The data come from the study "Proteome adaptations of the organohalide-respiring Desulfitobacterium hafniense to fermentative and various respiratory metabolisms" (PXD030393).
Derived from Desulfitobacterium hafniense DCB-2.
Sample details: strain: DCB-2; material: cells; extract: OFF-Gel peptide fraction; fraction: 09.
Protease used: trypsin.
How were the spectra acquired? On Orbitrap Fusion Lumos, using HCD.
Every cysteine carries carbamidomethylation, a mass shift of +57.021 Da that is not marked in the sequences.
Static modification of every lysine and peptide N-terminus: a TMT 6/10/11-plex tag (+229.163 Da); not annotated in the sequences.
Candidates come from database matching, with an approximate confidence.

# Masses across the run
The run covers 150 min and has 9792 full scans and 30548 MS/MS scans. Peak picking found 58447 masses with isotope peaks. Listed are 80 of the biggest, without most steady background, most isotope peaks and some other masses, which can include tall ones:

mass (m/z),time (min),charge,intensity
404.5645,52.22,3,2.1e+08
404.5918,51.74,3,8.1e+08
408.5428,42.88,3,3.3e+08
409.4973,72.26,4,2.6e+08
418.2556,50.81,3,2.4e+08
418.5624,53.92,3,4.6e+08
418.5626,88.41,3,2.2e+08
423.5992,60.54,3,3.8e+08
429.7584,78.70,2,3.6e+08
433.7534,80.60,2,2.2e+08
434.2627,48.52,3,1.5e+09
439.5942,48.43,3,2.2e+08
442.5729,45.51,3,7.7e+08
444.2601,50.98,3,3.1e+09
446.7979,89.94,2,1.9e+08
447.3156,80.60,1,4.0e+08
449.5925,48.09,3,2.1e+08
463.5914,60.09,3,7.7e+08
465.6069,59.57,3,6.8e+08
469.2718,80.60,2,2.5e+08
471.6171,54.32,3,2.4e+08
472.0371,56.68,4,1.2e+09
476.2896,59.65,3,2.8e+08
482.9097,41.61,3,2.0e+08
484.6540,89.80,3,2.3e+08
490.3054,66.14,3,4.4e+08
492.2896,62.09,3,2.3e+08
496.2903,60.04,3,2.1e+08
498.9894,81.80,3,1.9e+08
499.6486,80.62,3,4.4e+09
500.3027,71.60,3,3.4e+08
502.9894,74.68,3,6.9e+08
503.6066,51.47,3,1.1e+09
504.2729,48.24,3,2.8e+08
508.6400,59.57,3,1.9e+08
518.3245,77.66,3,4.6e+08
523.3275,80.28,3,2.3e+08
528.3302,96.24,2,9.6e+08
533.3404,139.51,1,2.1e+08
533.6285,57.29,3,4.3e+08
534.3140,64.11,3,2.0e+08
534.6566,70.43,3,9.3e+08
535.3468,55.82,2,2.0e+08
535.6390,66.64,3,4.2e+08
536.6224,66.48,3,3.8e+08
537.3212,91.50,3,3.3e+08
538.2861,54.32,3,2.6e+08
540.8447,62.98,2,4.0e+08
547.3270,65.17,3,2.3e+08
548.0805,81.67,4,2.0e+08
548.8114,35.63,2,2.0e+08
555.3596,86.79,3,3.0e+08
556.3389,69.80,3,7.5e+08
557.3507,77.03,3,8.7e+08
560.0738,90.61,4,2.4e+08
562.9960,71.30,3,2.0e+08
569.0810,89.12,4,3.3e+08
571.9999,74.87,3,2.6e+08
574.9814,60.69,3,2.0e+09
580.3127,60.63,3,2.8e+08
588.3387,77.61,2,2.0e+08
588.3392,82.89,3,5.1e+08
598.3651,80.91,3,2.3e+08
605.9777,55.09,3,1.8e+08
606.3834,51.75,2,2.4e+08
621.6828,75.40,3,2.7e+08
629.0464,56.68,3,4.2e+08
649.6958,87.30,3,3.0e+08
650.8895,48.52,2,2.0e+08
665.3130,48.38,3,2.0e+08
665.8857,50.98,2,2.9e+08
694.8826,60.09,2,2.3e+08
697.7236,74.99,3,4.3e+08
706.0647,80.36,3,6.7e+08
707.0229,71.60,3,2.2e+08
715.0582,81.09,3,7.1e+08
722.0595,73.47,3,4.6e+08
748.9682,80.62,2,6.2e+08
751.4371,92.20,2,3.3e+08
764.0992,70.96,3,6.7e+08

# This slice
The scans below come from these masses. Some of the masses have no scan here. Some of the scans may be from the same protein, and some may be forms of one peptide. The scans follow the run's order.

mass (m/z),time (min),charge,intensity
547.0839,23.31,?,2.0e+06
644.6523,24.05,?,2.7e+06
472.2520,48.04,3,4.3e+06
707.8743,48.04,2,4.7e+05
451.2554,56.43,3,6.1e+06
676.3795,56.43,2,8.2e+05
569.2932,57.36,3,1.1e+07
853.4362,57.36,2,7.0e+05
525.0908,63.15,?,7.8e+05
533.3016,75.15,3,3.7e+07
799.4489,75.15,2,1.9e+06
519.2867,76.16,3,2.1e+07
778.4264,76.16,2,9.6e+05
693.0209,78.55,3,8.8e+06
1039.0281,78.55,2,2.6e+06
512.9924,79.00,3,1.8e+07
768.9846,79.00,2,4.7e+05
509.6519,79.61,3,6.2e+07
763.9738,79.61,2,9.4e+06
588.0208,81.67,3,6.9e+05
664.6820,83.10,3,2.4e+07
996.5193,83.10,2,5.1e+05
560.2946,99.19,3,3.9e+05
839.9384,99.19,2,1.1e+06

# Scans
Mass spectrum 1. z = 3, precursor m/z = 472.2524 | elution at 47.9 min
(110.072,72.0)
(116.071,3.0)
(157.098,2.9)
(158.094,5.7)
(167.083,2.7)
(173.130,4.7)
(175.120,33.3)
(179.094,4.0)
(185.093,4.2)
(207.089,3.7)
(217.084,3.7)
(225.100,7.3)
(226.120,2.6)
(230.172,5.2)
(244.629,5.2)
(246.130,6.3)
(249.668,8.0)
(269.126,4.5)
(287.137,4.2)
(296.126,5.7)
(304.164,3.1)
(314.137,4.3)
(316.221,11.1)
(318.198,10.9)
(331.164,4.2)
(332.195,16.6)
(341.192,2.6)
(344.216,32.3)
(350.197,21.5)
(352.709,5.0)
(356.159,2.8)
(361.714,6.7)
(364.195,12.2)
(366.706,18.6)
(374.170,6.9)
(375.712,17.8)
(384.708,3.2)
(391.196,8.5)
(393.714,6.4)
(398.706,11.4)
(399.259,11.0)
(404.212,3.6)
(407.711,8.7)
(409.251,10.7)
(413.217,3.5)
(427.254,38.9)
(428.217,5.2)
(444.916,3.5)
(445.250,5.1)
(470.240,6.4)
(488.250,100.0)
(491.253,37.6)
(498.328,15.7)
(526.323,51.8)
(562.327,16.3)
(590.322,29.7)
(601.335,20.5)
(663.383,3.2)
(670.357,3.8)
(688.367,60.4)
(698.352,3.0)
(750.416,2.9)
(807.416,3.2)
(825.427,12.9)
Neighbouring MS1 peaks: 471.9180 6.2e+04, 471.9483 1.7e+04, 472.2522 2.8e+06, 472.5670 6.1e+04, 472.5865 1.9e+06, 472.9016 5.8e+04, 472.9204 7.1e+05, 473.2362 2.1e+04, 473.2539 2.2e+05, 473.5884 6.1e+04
What each peak is: 488.250 = y(4), 110.072 = imm(H), 688.367 = y(6), 526.323 = b(3)-CH4SO, 427.254 = b(2)-CH4SO, 491.253 = b(2), 175.120 = y(1), 344.216 = b(1), 590.322 = b(3), 601.335 = y(5), 562.327 = a(3), 825.427 = y(7), 364.195 = b(4) 2+, 398.706 = b(5)-H2O 2+, 316.221 = a(1), 407.711 = b(5) 2+, 391.196 = y(3), 225.100 = internal HS, 374.170 = y(3)-NH3, 470.240 = y(4)-H2O, 296.126 = internal PSE-H2O, 158.094 = y(1)-NH3, 244.629 = y(4) 2+, 230.172 = whole tag, 314.137 = internal PSE, 287.137 = y(2)-NH3, 185.093 = internal PS, 670.357 = y(6)-H2O, 217.084 = internal SE, 207.089 = internal HS-H2O, 404.212 = y(7)-H2O 2+, 413.217 = y(7) 2+, 807.416 = y(7)-H2O, 663.383 = b(4)-CH4SO, 304.164 = y(2), 750.416 = b(5)-CH4SO, 157.098 = internal PS-CO, 167.083 = internal PS-H2O
Candidates:
1) NM(+15.99)VHSIPSER	firm

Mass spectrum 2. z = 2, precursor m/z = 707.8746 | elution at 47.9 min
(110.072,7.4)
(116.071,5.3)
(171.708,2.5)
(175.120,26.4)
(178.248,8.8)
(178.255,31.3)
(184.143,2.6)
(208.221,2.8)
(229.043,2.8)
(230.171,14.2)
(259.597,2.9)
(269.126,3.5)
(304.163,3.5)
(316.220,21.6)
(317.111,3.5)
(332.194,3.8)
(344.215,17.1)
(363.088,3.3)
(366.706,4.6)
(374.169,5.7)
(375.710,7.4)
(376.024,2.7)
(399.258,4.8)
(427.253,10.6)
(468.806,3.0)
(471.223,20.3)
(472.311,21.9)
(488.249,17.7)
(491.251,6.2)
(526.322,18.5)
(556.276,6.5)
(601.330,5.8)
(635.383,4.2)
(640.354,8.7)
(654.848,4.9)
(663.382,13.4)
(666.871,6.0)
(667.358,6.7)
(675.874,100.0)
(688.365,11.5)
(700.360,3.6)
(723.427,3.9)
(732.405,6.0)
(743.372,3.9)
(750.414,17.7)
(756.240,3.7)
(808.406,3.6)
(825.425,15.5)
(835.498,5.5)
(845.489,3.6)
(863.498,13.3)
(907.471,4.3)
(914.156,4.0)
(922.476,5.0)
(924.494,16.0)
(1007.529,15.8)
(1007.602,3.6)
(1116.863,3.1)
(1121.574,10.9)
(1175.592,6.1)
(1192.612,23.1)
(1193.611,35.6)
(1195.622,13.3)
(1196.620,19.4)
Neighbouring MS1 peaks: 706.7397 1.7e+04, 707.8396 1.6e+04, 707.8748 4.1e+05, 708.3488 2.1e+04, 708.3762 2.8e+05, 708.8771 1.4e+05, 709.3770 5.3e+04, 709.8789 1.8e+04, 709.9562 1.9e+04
Same neutral mass as scan 1, at another charge and at about the same time. The peaks in common include scan 1's b(1), b(2), y(1), y(2), y(4), y(5), y(6) and y(7).
What each peak is: 675.874 = precursor-CH4SO 2+, 175.120 = y(1), 316.220 = a(1), 471.223 = y(4)-NH3, 526.322 = b(3)-CH4SO, 750.414 = b(5)-CH4SO, 488.249 = y(4), 344.215 = b(1), 924.494 = y(8), 1007.529 = b(7)-NH3, 825.425 = y(7), 230.171 = whole tag, 663.382 = b(4)-CH4SO, 863.498 = b(6)-CH4SO, 688.365 = y(6), 427.253 = b(2)-CH4SO, 110.072 = imm(H), 491.251 = b(2), 601.330 = y(5), 374.169 = y(3)-NH3, 907.471 = y(8)-NH3, 808.406 = y(7)-NH3, 304.163 = y(2)
Candidates:
1) NM(+15.99)VHSIPSER	firm

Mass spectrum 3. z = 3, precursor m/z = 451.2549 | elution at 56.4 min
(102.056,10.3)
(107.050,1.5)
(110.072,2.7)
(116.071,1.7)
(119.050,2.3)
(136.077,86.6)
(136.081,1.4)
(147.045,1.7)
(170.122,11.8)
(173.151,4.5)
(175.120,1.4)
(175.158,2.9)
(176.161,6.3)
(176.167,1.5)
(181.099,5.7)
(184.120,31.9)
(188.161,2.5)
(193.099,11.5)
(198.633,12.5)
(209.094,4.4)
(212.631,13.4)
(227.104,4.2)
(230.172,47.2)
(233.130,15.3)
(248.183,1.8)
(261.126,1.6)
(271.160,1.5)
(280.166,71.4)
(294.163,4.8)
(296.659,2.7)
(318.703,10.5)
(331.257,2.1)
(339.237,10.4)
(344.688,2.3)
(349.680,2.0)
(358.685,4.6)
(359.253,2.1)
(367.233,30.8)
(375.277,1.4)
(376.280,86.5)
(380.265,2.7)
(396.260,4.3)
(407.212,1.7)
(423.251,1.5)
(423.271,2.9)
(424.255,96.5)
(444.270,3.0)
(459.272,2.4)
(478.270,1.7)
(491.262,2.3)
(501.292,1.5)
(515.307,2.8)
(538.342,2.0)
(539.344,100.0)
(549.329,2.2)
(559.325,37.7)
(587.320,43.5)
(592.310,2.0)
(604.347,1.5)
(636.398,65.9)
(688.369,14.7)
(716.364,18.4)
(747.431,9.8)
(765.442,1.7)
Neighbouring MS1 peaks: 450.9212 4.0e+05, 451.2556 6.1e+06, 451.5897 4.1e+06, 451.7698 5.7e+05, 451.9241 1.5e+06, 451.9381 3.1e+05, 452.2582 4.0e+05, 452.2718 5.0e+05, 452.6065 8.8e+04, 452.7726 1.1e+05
What each peak is: 539.344 = y(2), 424.255 = b(2), 136.077 = imm(Y), 376.280 = y(1), 636.398 = y(3), 230.172 = whole tag, 587.320 = b(3), 559.325 = a(3), 184.120 = b(1) 2+, 367.233 = b(1), 716.364 = b(4), 233.130 = internal PY-CO, 688.369 = a(4), 212.631 = b(2) 2+, 318.703 = y(3) 2+, 339.237 = a(1), 102.056 = imm(E), 747.431 = y(4)-H2O, 294.163 = b(3) 2+, 358.685 = b(4) 2+, 209.094 = internal EP-H2O, 396.260 = a(2), 227.104 = internal EP, 110.072 = imm(H), 359.253 = y(1)-NH3, 349.680 = b(4)-H2O 2+, 765.442 = y(4), 407.212 = b(5) 2+, 261.126 = internal PY
Candidates:
1) HGYEPYK	firm

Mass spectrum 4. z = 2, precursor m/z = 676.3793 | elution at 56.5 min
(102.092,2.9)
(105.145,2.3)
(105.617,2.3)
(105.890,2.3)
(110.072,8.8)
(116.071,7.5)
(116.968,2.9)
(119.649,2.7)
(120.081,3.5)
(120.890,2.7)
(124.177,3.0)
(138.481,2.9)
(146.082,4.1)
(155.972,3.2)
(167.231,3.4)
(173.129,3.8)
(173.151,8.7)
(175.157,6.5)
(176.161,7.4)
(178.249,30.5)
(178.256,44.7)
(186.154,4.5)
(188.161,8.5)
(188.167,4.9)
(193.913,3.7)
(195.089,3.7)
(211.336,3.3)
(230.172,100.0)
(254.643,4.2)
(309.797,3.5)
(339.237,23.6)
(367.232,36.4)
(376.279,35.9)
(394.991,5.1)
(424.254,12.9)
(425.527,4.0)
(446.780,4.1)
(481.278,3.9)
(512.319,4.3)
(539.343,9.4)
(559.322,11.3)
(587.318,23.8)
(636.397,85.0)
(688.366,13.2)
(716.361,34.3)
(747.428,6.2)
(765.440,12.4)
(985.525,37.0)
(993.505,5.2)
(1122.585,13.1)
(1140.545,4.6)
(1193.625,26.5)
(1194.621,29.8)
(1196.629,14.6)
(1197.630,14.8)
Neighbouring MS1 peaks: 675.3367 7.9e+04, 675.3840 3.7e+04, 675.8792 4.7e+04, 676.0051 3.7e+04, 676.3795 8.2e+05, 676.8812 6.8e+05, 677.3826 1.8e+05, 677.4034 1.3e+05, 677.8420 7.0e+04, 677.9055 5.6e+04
Same neutral mass as scan 3, at another charge and at about the same time. Recurring here: scan 3's b(1), b(2), b(3), b(4), y(1), y(2), y(3) and y(4).
What each peak is: 230.172 = whole tag, 636.397 = y(3), 985.525 = y(6), 367.232 = b(1), 376.279 = y(1), 716.361 = b(4), 587.318 = b(3), 339.237 = a(1), 688.366 = a(4), 424.254 = b(2), 765.440 = y(4), 559.322 = a(3), 539.343 = y(2), 110.072 = imm(H), 747.428 = y(4)-H2O
Candidates:
1) HGYEPYK	firm

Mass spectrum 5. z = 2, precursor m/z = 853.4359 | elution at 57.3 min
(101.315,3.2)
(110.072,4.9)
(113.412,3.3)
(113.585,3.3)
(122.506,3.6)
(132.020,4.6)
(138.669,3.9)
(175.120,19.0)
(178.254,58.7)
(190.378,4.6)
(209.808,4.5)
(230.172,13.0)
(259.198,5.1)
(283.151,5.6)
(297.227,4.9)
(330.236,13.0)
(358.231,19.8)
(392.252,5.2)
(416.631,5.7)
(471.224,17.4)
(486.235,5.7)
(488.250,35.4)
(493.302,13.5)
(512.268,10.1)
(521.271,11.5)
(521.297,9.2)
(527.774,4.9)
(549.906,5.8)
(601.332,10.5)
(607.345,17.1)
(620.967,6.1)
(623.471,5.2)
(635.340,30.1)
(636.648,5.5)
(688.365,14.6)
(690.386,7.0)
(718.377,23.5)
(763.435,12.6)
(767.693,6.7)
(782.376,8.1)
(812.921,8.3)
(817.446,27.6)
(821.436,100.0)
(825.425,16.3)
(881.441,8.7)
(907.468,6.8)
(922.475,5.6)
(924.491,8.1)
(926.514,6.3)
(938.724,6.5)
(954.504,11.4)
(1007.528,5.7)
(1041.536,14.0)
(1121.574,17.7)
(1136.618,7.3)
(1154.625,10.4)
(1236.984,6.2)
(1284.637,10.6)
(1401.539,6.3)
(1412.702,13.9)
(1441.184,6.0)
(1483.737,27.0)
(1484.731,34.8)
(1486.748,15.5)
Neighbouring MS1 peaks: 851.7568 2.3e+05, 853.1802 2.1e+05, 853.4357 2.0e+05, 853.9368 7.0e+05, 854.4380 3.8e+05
Against scan 1, this peptide measures about 291.12 Da heavier. Shared peaks include that scan's y(1), y(4), y(5), y(6) and y(7). Shifted by that mass: scan 1's b(1) to 635.340 (b(4) here), b(2) to 782.376 (b(5) here), b(3) to 881.441 (b(6) here).
What each peak is: 821.436 = precursor-CH4SO 2+, 488.250 = y(4), 635.340 = b(4), 817.446 = b(6)-CH4SO, 718.377 = b(5)-CH4SO, 358.231 = b(2), 175.120 = y(1), 1121.574 = y(10)-CH4SO, 471.224 = y(4)-NH3, 607.345 = a(4), 825.425 = y(7), 688.365 = y(6), 1041.536 = b(8)-CH4SO, 493.302 = a(3), 330.236 = a(2), 230.172 = whole tag, 954.504 = b(7)-CH4SO, 1284.637 = y(11)-CH4SO, 601.332 = y(5), 1154.625 = b(9)-CH4SO, 521.297 = b(3), 881.441 = b(6), 782.376 = b(5), 924.491 = y(8), 907.468 = y(8)-NH3, 1007.528 = y(9)-CH4SO, 259.198 = a(1), 110.072 = imm(H)
Candidates:
1) GAYNM(+15.99)VHSIPSER	firm

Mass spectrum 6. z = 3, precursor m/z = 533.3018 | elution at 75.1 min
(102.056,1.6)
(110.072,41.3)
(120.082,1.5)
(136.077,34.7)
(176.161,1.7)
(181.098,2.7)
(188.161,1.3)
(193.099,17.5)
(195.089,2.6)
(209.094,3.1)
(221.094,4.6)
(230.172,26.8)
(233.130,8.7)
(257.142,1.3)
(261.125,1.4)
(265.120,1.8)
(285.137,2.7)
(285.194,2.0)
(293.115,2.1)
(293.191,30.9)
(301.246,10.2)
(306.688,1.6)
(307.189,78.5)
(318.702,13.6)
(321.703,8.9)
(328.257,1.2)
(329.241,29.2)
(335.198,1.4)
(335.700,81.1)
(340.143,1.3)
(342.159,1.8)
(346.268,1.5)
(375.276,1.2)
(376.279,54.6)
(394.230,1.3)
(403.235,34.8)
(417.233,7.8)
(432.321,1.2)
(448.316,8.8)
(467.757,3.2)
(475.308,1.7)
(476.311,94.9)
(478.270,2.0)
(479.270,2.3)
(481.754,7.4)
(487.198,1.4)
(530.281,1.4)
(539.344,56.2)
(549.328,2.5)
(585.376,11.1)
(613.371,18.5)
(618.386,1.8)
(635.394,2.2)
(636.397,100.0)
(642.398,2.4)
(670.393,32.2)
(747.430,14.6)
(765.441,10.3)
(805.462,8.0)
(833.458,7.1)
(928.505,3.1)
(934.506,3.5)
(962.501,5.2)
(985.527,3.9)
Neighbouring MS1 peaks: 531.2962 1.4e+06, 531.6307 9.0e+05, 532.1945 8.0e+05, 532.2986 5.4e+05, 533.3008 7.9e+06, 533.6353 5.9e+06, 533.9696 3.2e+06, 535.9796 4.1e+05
Relative to scan 4, this peptide measures about 246.14 Da heavier. Shared peaks include that scan's y(1), y(2), y(3), y(4) and y(6). Shifted by that mass: scan 4's b(1) to 613.371 (b(3) here), b(2) to 670.393 (b(4) here), b(3) to 833.458 (b(5) here), b(4) to 962.501 (b(6) here).
What each peak is: 636.397 = y(3), 476.311 = b(2), 335.700 = b(4) 2+, 307.189 = b(3) 2+, 539.344 = y(2), 376.279 = y(1), 110.072 = imm(H), 136.077 = imm(Y), 670.393 = b(4), 329.241 = b(1), 230.172 = whole tag, 613.371 = b(3), 193.099 = internal GY-CO, 747.430 = y(4)-H2O, 318.702 = y(3) 2+, 585.376 = a(3), 765.441 = y(4), 301.246 = a(1), 448.316 = a(2), 233.130 = internal PY-CO, 805.462 = a(5), 417.233 = b(5) 2+, 481.754 = b(6) 2+, 833.458 = b(5), 962.501 = b(6), 221.094 = internal GY, 985.527 = y(6), 934.506 = a(6), 928.505 = y(5), 285.137 = internal FH, 195.089 = internal HG, 642.398 = a(4), 293.115 = internal YE, 342.159 = internal FHG, 265.120 = internal YE-CO, 618.386 = y(3)-H2O, 102.056 = imm(E), 120.082 = imm(F), 261.125 = internal PY, 530.281 = b(7) 2+, 487.198 = internal HGYE, 257.142 = internal FH-CO
Candidates:
1) VFHGYEPYK	firm

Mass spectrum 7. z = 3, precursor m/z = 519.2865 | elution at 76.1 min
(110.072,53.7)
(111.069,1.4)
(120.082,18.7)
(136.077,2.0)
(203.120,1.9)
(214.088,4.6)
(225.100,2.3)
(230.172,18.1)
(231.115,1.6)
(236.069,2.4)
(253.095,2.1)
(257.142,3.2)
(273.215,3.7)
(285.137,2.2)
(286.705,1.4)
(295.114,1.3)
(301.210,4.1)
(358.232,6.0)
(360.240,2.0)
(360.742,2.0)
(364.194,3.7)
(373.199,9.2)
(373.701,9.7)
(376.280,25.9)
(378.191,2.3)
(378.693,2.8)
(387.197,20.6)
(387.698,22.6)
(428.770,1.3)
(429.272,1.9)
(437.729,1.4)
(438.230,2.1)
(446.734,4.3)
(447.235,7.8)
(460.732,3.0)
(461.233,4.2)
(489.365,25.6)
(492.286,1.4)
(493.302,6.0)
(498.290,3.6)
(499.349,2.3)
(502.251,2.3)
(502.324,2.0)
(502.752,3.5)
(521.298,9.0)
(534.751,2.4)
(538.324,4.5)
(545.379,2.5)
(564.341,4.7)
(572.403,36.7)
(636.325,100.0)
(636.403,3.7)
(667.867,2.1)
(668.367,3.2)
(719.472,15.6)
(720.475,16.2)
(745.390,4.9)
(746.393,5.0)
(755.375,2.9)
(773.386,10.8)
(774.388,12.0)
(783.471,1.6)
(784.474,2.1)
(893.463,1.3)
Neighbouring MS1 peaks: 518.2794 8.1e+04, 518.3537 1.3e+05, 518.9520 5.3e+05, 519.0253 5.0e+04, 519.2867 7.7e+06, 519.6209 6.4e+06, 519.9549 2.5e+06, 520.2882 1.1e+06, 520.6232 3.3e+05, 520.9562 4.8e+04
What each peak is: 636.325 = b(4), 110.072 = imm(H), 572.403 = y(3)-CH4SO, 376.280 = y(1), 489.365 = y(2), 387.197 = b(5) 2+, 120.082 = imm(F), 230.172 = whole tag, 719.472 = y(4)-CH4SO, 773.386 = b(5), 521.298 = b(3), 358.232 = b(2), 493.302 = a(3), 745.390 = a(5), 301.210 = b(1), 636.403 = y(3), 273.215 = a(1), 257.142 = internal HF-CO, 460.732 = b(6) 2+, 755.375 = b(5)-H2O, 225.100 = internal DH-CO, 378.191 = b(5)-H2O 2+, 285.137 = internal HF, 253.095 = internal DH, 136.077 = imm(Y), 783.471 = y(4), 295.114 = internal FM(+15.99)
Candidates:
1) AGYDHFM(+15.99)LK	firm

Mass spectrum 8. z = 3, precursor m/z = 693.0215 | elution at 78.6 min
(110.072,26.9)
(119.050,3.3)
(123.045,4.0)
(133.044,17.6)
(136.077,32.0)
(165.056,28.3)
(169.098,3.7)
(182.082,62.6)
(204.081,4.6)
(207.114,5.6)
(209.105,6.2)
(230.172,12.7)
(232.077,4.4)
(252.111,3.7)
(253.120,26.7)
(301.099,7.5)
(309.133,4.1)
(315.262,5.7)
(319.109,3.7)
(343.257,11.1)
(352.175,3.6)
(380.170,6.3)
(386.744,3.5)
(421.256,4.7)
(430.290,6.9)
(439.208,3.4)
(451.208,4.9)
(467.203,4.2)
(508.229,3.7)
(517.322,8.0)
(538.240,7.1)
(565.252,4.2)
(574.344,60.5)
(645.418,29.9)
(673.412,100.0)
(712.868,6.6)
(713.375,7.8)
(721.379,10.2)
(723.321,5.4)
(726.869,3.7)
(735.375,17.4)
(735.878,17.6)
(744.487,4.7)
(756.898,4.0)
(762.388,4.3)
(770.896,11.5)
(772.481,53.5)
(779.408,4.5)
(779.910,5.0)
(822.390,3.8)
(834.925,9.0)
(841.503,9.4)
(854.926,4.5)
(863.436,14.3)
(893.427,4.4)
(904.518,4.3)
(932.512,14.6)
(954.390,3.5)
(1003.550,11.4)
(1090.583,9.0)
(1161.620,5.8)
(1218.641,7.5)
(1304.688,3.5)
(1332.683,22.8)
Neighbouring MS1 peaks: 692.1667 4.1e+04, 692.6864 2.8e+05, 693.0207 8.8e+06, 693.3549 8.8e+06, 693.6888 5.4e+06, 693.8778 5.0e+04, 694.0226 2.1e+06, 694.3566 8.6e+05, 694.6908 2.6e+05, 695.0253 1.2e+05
What each peak is: 673.412 = b(5), 182.082 = y(1), 574.344 = b(4), 772.481 = b(6), 136.077 = imm(Y), 645.418 = a(5), 110.072 = imm(H), 253.120 = y(2), 1332.683 = b(12), 735.878 = b(13) 2+ 13C, 133.044 = imm(C(cam)), 735.375 = b(13) 2+, 932.512 = b(7), 863.436 = b(16) 2+, 230.172 = whole tag, 770.896 = b(14) 2+, 1003.550 = b(8), 343.257 = b(1), 834.925 = b(15) 2+, 1090.583 = b(9), 517.322 = b(3), 301.099 = internal CAS-H2O, 1218.641 = b(11), 430.290 = b(2), 380.170 = internal AGNH, 209.105 = internal HA, 1161.620 = b(10), 315.262 = a(1), 451.208 = internal NHAQ, 744.487 = a(6), 204.081 = internal CA-CO, 854.926 = b(16)-NH3 2+, 232.077 = internal CA, 904.518 = a(7), 762.388 = b(14)-NH3 2+, 309.133 = internal GNH, 726.869 = b(13)-NH3 2+, 319.109 = internal CAS, 252.111 = internal NH, 1304.688 = a(12)
Candidates:
1) LSSGVVCASAGNHAQGVAY	firm

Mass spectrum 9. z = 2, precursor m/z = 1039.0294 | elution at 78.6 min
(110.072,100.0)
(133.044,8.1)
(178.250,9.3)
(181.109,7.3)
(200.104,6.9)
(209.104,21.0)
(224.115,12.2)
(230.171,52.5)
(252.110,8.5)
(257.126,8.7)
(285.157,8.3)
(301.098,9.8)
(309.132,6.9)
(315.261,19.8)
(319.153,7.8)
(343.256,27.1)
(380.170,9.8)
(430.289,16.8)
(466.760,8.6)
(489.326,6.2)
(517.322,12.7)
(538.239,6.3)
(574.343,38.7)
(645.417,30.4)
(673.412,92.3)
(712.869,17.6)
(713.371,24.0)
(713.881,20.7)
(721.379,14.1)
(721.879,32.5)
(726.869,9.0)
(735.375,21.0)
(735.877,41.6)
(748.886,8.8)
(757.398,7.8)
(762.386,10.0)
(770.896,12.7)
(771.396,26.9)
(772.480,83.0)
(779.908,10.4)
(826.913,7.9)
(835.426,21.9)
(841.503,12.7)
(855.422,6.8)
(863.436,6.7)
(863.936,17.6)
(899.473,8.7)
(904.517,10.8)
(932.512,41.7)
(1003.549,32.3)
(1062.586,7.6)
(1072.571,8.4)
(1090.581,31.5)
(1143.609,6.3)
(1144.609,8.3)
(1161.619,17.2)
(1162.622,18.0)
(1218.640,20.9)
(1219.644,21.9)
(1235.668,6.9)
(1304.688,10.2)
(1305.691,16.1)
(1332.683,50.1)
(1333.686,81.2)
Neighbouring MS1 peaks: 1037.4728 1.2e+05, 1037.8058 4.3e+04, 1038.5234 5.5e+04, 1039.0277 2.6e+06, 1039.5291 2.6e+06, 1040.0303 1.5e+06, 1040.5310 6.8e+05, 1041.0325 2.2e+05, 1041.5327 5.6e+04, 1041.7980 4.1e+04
The same neutral mass as scan 8, in a different charge state and at about the same time. Recurring here: scan 8's b(8), b(9), b(10), b(11), b(12), b(13) 2+, b(14) 2+ and b(16) 2+.
What each peak is: 110.072 = imm(H), 673.412 = b(5), 772.480 = b(6), 1333.686 = b(12) 13C, 230.171 = whole tag, 1332.683 = b(12), 932.512 = b(7), 574.343 = b(4), 1003.549 = b(8), 1090.581 = b(9), 645.417 = a(5), 343.256 = b(1), 1219.644 = b(11) 13C, 209.104 = internal HA, 735.375 = b(13) 2+, 1218.640 = b(11), 315.261 = a(1), 1162.622 = b(10) 13C, 1161.619 = b(10), 430.289 = b(2), 1305.691 = a(12) 13C, 770.896 = b(14) 2+, 517.322 = b(3), 224.115 = internal NH-CO, 904.517 = a(7), 1304.688 = a(12), 762.386 = b(14)-NH3 2+, 380.170 = internal AGNH, 726.869 = b(13)-NH3 2+, 257.126 = internal AQG, 252.110 = internal NH, 1072.571 = b(9)-H2O, 1144.609 = b(10)-H2O 13C, 285.157 = internal QGV, 133.044 = imm(C(cam)), 1062.586 = a(9), 181.109 = internal HA-CO, 309.132 = internal GNH, 200.104 = internal AQ, 863.436 = b(16) 2+, 1143.609 = b(10)-H2O, 489.326 = a(3)
Candidates:
1) LSSGVVCASAGNHAQGVAY	firm

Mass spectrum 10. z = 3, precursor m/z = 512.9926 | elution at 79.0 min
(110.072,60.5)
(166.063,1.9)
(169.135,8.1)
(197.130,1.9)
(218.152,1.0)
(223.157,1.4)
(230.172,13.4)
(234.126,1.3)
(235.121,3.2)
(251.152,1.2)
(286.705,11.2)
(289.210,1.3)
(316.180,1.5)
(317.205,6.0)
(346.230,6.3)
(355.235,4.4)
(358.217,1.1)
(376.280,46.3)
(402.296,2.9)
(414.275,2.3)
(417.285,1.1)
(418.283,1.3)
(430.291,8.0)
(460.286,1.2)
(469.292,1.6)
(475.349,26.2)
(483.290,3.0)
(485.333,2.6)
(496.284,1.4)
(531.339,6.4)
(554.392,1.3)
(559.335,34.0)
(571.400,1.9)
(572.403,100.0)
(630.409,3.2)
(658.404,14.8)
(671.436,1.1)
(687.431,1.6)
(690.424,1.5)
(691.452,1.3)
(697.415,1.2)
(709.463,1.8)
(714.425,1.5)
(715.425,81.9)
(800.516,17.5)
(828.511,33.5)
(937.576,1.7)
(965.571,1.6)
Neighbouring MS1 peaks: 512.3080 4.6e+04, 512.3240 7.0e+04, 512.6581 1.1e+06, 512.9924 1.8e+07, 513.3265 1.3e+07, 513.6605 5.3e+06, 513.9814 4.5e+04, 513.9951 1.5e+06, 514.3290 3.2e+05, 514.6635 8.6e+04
What each peak is: 572.403 = y(3), 715.425 = b(5), 110.072 = imm(H), 376.280 = y(1), 559.335 = b(3), 828.511 = b(6), 475.349 = y(2), 800.516 = a(6), 658.404 = b(4), 230.172 = whole tag, 286.705 = y(3) 2+, 169.135 = internal PV-CO, 430.291 = b(2), 531.339 = a(3), 317.205 = b(1), 355.235 = y(4) 2+, 630.409 = a(4), 235.121 = internal HP, 483.290 = b(7) 2+, 402.296 = a(2), 197.130 = internal PV, 709.463 = y(4), 937.576 = a(7), 687.431 = a(5), 965.571 = b(7), 223.157 = internal LH-CO, 554.392 = y(3)-H2O, 691.452 = y(4)-H2O, 289.210 = a(1), 251.152 = internal LH, 697.415 = b(5)-H2O
Candidates:
1) SLEVGLHPVK	firm

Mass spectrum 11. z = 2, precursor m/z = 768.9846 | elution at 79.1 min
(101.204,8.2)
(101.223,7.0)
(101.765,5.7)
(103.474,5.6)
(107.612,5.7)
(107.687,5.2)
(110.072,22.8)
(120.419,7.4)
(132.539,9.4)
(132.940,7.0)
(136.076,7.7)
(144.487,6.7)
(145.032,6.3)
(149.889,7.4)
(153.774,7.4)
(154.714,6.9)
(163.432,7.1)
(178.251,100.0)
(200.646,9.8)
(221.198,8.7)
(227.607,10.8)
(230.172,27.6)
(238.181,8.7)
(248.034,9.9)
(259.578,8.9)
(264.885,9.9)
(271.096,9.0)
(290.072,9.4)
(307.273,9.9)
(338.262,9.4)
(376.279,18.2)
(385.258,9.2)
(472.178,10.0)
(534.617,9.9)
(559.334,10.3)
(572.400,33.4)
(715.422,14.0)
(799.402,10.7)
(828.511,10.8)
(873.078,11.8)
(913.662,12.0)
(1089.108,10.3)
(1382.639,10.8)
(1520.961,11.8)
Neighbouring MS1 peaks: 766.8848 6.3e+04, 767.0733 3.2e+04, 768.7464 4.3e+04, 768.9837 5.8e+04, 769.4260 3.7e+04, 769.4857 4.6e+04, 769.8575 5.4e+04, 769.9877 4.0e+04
The same neutral mass as scan 10, in a different charge state and at about the same time. Shared peaks include scan 10's b(3), b(5), b(6), y(1) and y(3).
What each peak is: 572.400 = y(3), 230.172 = whole tag, 110.072 = imm(H), 376.279 = y(1), 715.422 = b(5), 828.511 = b(6), 559.334 = b(3)
Candidates:
1) SLEVGLHPVK	firm

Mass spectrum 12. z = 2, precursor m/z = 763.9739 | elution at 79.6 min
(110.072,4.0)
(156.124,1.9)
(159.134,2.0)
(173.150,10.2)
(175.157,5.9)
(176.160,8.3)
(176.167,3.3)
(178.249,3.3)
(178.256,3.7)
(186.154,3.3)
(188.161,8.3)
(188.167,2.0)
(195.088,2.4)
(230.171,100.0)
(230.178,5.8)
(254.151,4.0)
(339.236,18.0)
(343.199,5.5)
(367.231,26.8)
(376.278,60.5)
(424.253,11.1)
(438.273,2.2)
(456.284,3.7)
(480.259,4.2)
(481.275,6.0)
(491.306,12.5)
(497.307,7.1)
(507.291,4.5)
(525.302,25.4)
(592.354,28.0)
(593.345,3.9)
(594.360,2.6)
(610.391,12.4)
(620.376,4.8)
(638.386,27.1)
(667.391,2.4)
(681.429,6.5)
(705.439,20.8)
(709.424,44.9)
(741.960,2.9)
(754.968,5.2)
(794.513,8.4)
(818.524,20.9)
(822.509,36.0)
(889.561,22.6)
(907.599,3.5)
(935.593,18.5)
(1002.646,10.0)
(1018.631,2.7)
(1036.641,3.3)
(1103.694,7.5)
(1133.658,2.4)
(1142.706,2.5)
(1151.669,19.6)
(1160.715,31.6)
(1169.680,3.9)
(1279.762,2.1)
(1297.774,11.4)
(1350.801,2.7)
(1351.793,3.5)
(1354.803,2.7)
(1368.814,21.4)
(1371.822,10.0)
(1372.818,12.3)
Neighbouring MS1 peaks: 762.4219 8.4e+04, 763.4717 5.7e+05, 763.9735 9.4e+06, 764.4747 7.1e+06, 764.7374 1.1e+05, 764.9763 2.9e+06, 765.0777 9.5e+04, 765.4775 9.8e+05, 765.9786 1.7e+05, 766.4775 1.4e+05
What each peak is: 230.171 = whole tag, 376.278 = y(1), 709.424 = b(5), 822.509 = b(6), 1160.715 = y(9), 592.354 = y(3), 638.386 = b(4), 367.231 = b(1), 525.302 = b(3), 889.561 = y(6), 818.524 = y(5), 705.439 = y(4), 1151.669 = b(9), 935.593 = b(7), 339.236 = a(1), 491.306 = y(2), 610.391 = a(4), 424.253 = b(2), 1002.646 = y(7), 794.513 = a(6), 1103.694 = y(8), 497.307 = a(3), 681.429 = a(5), 343.199 = internal GTLA, 754.968 = precursor-H2O 2+, 620.376 = b(4)-H2O, 507.291 = b(3)-H2O, 110.072 = imm(H), 907.599 = a(7), 1036.641 = b(8), 1018.631 = b(8)-H2O, 1142.706 = y(9)-H2O, 1133.658 = b(9)-H2O
Candidates:
1) HGTLALITDK	firm

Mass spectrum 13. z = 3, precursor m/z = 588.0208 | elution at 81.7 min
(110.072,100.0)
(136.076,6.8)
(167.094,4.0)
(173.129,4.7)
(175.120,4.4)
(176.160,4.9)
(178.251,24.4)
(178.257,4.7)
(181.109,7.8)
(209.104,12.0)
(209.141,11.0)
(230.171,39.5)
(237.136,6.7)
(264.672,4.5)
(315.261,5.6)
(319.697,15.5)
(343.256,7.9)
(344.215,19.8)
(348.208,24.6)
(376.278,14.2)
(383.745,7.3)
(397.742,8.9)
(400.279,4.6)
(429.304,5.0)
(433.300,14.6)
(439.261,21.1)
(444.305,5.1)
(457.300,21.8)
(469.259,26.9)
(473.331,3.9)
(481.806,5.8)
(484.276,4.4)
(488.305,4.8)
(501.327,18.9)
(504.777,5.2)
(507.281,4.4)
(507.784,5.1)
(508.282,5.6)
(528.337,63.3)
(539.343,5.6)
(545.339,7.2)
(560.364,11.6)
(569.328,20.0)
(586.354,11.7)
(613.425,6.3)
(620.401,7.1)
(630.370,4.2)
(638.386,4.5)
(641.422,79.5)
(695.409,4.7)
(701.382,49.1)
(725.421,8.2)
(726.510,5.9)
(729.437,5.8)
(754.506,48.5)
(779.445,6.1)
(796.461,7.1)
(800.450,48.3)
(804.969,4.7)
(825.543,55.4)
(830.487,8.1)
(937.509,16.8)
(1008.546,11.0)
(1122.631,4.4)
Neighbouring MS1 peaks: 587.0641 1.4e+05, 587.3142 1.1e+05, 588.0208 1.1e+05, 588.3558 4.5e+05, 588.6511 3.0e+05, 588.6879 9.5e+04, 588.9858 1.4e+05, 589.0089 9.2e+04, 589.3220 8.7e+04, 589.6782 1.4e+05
What each peak is: 110.072 = imm(H), 641.422 = b(4), 528.337 = b(3), 825.543 = b(6), 701.382 = y(4), 754.506 = b(5), 800.450 = y(5), 230.171 = whole tag, 469.259 = y(6) 2+, 457.300 = b(2), 569.328 = y(3)-NH3, 344.215 = b(1), 937.509 = y(6), 433.300 = y(2), 376.278 = y(1), 209.104 = internal AH, 586.354 = y(3), 209.141 = internal HV-CO, 1008.546 = y(7), 181.109 = internal AH-CO, 237.136 = internal HV, 613.425 = a(4), 726.510 = a(5), 481.806 = b(7) 2+, 504.777 = y(7) 2+, 429.304 = a(2)
Candidates:
1) NIAIIAHVDH(+15.99)GK	good

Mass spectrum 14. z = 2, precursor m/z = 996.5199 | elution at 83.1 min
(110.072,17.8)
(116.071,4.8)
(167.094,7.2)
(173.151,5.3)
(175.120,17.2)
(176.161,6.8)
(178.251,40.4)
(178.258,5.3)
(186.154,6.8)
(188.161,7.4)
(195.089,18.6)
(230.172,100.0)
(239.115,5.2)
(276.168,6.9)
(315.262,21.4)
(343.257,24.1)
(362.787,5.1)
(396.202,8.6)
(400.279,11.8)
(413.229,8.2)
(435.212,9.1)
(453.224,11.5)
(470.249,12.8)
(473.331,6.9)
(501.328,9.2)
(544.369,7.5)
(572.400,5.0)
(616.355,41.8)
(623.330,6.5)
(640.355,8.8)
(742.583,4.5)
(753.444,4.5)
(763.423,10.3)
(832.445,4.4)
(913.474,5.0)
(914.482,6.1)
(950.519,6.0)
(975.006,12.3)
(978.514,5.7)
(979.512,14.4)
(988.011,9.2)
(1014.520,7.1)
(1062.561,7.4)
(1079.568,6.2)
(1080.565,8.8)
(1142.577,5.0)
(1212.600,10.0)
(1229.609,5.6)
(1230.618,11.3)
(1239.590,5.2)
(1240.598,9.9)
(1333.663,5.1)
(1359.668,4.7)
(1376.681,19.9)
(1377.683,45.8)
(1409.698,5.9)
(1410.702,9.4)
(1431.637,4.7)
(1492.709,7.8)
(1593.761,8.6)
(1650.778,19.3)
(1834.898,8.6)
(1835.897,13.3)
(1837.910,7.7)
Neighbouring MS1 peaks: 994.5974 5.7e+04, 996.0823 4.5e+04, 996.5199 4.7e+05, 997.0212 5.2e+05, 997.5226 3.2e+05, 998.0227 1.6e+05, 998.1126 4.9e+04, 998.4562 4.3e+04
What each peak is: 230.172 = whole tag, 616.355 = b(4), 343.257 = b(1), 315.262 = a(1), 1376.681 = y(12), 195.089 = internal GH, 110.072 = imm(H), 175.120 = y(1), 470.249 = y(4), 400.279 = b(2), 453.224 = y(4)-NH3, 763.423 = b(5), 1410.702 = b(11) 13C, 988.011 = precursor-NH3 2+, 501.328 = b(3), 640.355 = y(6), 396.202 = y(3)-NH3, 413.229 = y(3), 167.094 = internal GH-CO, 1014.520 = y(9), 276.168 = y(2), 473.331 = a(3), 623.330 = y(6)-NH3, 1079.568 = b(8), 950.519 = a(7), 1409.698 = b(11), 978.514 = b(7), 1229.609 = y(11), 1239.590 = b(9), 239.115 = internal HT, 913.474 = y(8), 1142.577 = y(10), 753.444 = y(7), 832.445 = b(6)-H2O
Candidates:
1) LGTDFSQTCIGIGHTR	firm

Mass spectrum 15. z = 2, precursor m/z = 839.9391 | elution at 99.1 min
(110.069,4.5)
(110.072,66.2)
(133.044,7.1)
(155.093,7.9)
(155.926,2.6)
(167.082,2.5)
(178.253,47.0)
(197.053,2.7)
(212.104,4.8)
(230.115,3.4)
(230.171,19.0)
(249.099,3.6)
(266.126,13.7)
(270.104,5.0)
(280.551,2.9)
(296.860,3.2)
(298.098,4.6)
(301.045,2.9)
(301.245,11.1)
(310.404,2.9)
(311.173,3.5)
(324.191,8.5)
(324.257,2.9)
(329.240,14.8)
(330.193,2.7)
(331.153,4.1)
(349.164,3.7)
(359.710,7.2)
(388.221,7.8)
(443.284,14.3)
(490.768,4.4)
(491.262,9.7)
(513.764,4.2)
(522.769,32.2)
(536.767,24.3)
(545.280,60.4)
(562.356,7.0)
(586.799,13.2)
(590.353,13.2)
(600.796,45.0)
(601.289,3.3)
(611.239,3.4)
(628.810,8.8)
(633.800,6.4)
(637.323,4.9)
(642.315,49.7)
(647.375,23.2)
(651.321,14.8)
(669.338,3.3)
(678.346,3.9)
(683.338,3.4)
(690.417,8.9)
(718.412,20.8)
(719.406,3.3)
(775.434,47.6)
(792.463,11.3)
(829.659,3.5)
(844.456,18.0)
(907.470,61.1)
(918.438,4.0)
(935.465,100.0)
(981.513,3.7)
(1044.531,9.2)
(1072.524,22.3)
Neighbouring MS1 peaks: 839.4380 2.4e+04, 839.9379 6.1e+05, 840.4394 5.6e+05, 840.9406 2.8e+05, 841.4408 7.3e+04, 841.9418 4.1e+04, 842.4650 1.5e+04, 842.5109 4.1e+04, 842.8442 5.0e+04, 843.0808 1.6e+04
What each peak is: 935.465 = b(7), 110.072 = imm(H), 907.470 = a(7), 642.315 = b(10)-H2O 2+, 775.434 = b(6), 600.796 = b(9) 2+, 536.767 = b(8) 2+, 647.375 = b(4), 1072.524 = b(8), 718.412 = b(5), 230.171 = whole tag, 651.321 = b(10) 2+, 329.240 = b(1), 443.284 = b(2), 266.126 = internal HQ, 590.353 = b(3), 301.245 = a(1), 1044.531 = a(8), 690.417 = a(5), 133.044 = imm(C(cam)), 562.356 = a(3), 270.104 = internal CH-CO, 212.104 = internal QT-H2O, 298.098 = internal CH, 918.438 = b(7)-NH3, 230.115 = internal QT
Candidates:
1) VNFGAGCHQTVLF	firm

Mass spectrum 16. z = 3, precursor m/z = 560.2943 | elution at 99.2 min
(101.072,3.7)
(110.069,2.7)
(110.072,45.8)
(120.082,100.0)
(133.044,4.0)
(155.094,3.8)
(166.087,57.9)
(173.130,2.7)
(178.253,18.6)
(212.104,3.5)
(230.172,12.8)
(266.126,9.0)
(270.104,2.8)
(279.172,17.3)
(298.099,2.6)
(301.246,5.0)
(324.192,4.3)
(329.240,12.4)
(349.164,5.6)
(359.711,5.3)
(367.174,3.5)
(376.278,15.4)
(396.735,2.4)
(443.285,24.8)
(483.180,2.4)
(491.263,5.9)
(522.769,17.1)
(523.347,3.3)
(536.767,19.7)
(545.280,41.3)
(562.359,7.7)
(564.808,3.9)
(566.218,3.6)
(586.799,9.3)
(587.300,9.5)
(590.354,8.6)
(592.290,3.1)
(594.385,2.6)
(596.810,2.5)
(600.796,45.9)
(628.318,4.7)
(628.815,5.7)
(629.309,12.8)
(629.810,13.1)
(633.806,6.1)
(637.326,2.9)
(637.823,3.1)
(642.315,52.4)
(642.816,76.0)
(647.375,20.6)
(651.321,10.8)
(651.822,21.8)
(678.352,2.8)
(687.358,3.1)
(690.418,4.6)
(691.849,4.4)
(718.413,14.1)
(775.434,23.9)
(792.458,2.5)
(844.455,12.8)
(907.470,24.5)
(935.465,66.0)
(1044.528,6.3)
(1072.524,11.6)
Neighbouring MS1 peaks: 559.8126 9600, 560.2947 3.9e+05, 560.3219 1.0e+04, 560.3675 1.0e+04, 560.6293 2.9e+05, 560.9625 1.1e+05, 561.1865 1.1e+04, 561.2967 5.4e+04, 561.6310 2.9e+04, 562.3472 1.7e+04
Same neutral mass as scan 15, in a different charge state and at about the same time. The peaks in common include that scan's b(4), b(5), b(6), b(7), b(8), b(8) 2+, b(9) 2+ and b(10) 2+.
What each peak is: 120.082 = imm(F), 642.816 = b(10)-H2O 2+ 13C, 935.465 = b(7), 166.087 = y(1), 642.315 = b(10)-H2O 2+, 600.796 = b(9) 2+, 110.072 = imm(H), 443.285 = b(2), 907.470 = a(7), 775.434 = b(6), 647.375 = b(4), 536.767 = b(8) 2+, 279.172 = y(2), 718.413 = b(5), 230.172 = whole tag, 329.240 = b(1), 1072.524 = b(8), 651.321 = b(10) 2+, 266.126 = internal HQ, 590.354 = b(3), 562.359 = a(3), 1044.528 = a(8), 349.164 = internal HQT-H2O, 301.246 = a(1), 690.418 = a(5), 691.849 = b(11)-H2O 2+, 133.044 = imm(C(cam)), 101.072 = imm(Q), 367.174 = internal HQT, 270.104 = internal CH-CO, 298.099 = internal CH, 483.180 = internal GCHQ
Candidates:
1) VNFGAGCHQTVLF	firm

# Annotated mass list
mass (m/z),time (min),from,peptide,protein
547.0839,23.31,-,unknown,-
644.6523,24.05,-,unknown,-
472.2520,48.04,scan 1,NM(+15.99)VHSIPSER,ilvA
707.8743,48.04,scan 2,NM(+15.99)VHSIPSER,ilvA
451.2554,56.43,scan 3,HGYEPYK,bipA
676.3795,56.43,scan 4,HGYEPYK,bipA
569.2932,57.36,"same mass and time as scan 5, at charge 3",GAYNM(+15.99)VHSIPSER,ilvA
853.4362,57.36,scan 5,GAYNM(+15.99)VHSIPSER,ilvA
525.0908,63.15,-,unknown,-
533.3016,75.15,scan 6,VFHGYEPYK,bipA
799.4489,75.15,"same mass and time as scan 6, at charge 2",VFHGYEPYK,bipA
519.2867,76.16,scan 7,AGYDHFM(+15.99)LK,glmS
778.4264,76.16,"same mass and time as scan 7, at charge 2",AGYDHFM(+15.99)LK,glmS
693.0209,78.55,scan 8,LSSGVVCASAGNHAQGVAY,ilvA
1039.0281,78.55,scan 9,LSSGVVCASAGNHAQGVAY,ilvA
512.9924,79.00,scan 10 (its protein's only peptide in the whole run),SLEVGLHPVK,moaA (rests on one peptide)
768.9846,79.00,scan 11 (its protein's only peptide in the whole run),SLEVGLHPVK,moaA (rests on one peptide)
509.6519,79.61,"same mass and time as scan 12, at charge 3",HGTLALITDK,glmS
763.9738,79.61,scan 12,HGTLALITDK,glmS
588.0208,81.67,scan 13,NIAIIAHVDH(+15.99)GK,bipA
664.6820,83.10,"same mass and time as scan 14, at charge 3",LGTDFSQTCIGIGHTR,glmS
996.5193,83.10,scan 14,LGTDFSQTCIGIGHTR,glmS
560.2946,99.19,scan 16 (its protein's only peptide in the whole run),VNFGAGCHQTVLF,DUF169 domain-containing protein (B8FSS2) (rests on one peptide)
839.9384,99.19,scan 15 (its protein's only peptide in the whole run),VNFGAGCHQTVLF,DUF169 domain-containing protein (B8FSS2) (rests on one peptide)

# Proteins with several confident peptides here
- Scans 1, 2, 5, 8 and 9: 3 peptides of L-threonine dehydratase (ilvA, B8FYH6). These scans cover residues 56-87 of its 415 residues.
- Scans 3, 4, 6 and 13: 3 peptides of Large ribosomal subunit assembly factor BipA (bipA, B8FWE0). These scans cover residues 8-19 and 469-477 of its 610 residues.
- Scans 7, 12 and 14: 3 peptides of Glutamine--fructose-6-phosphate aminotransferase [isomerizing] (glmS, B8FX13). These scans cover residues 58-73, 246-254 and 503-512 of its 607 residues.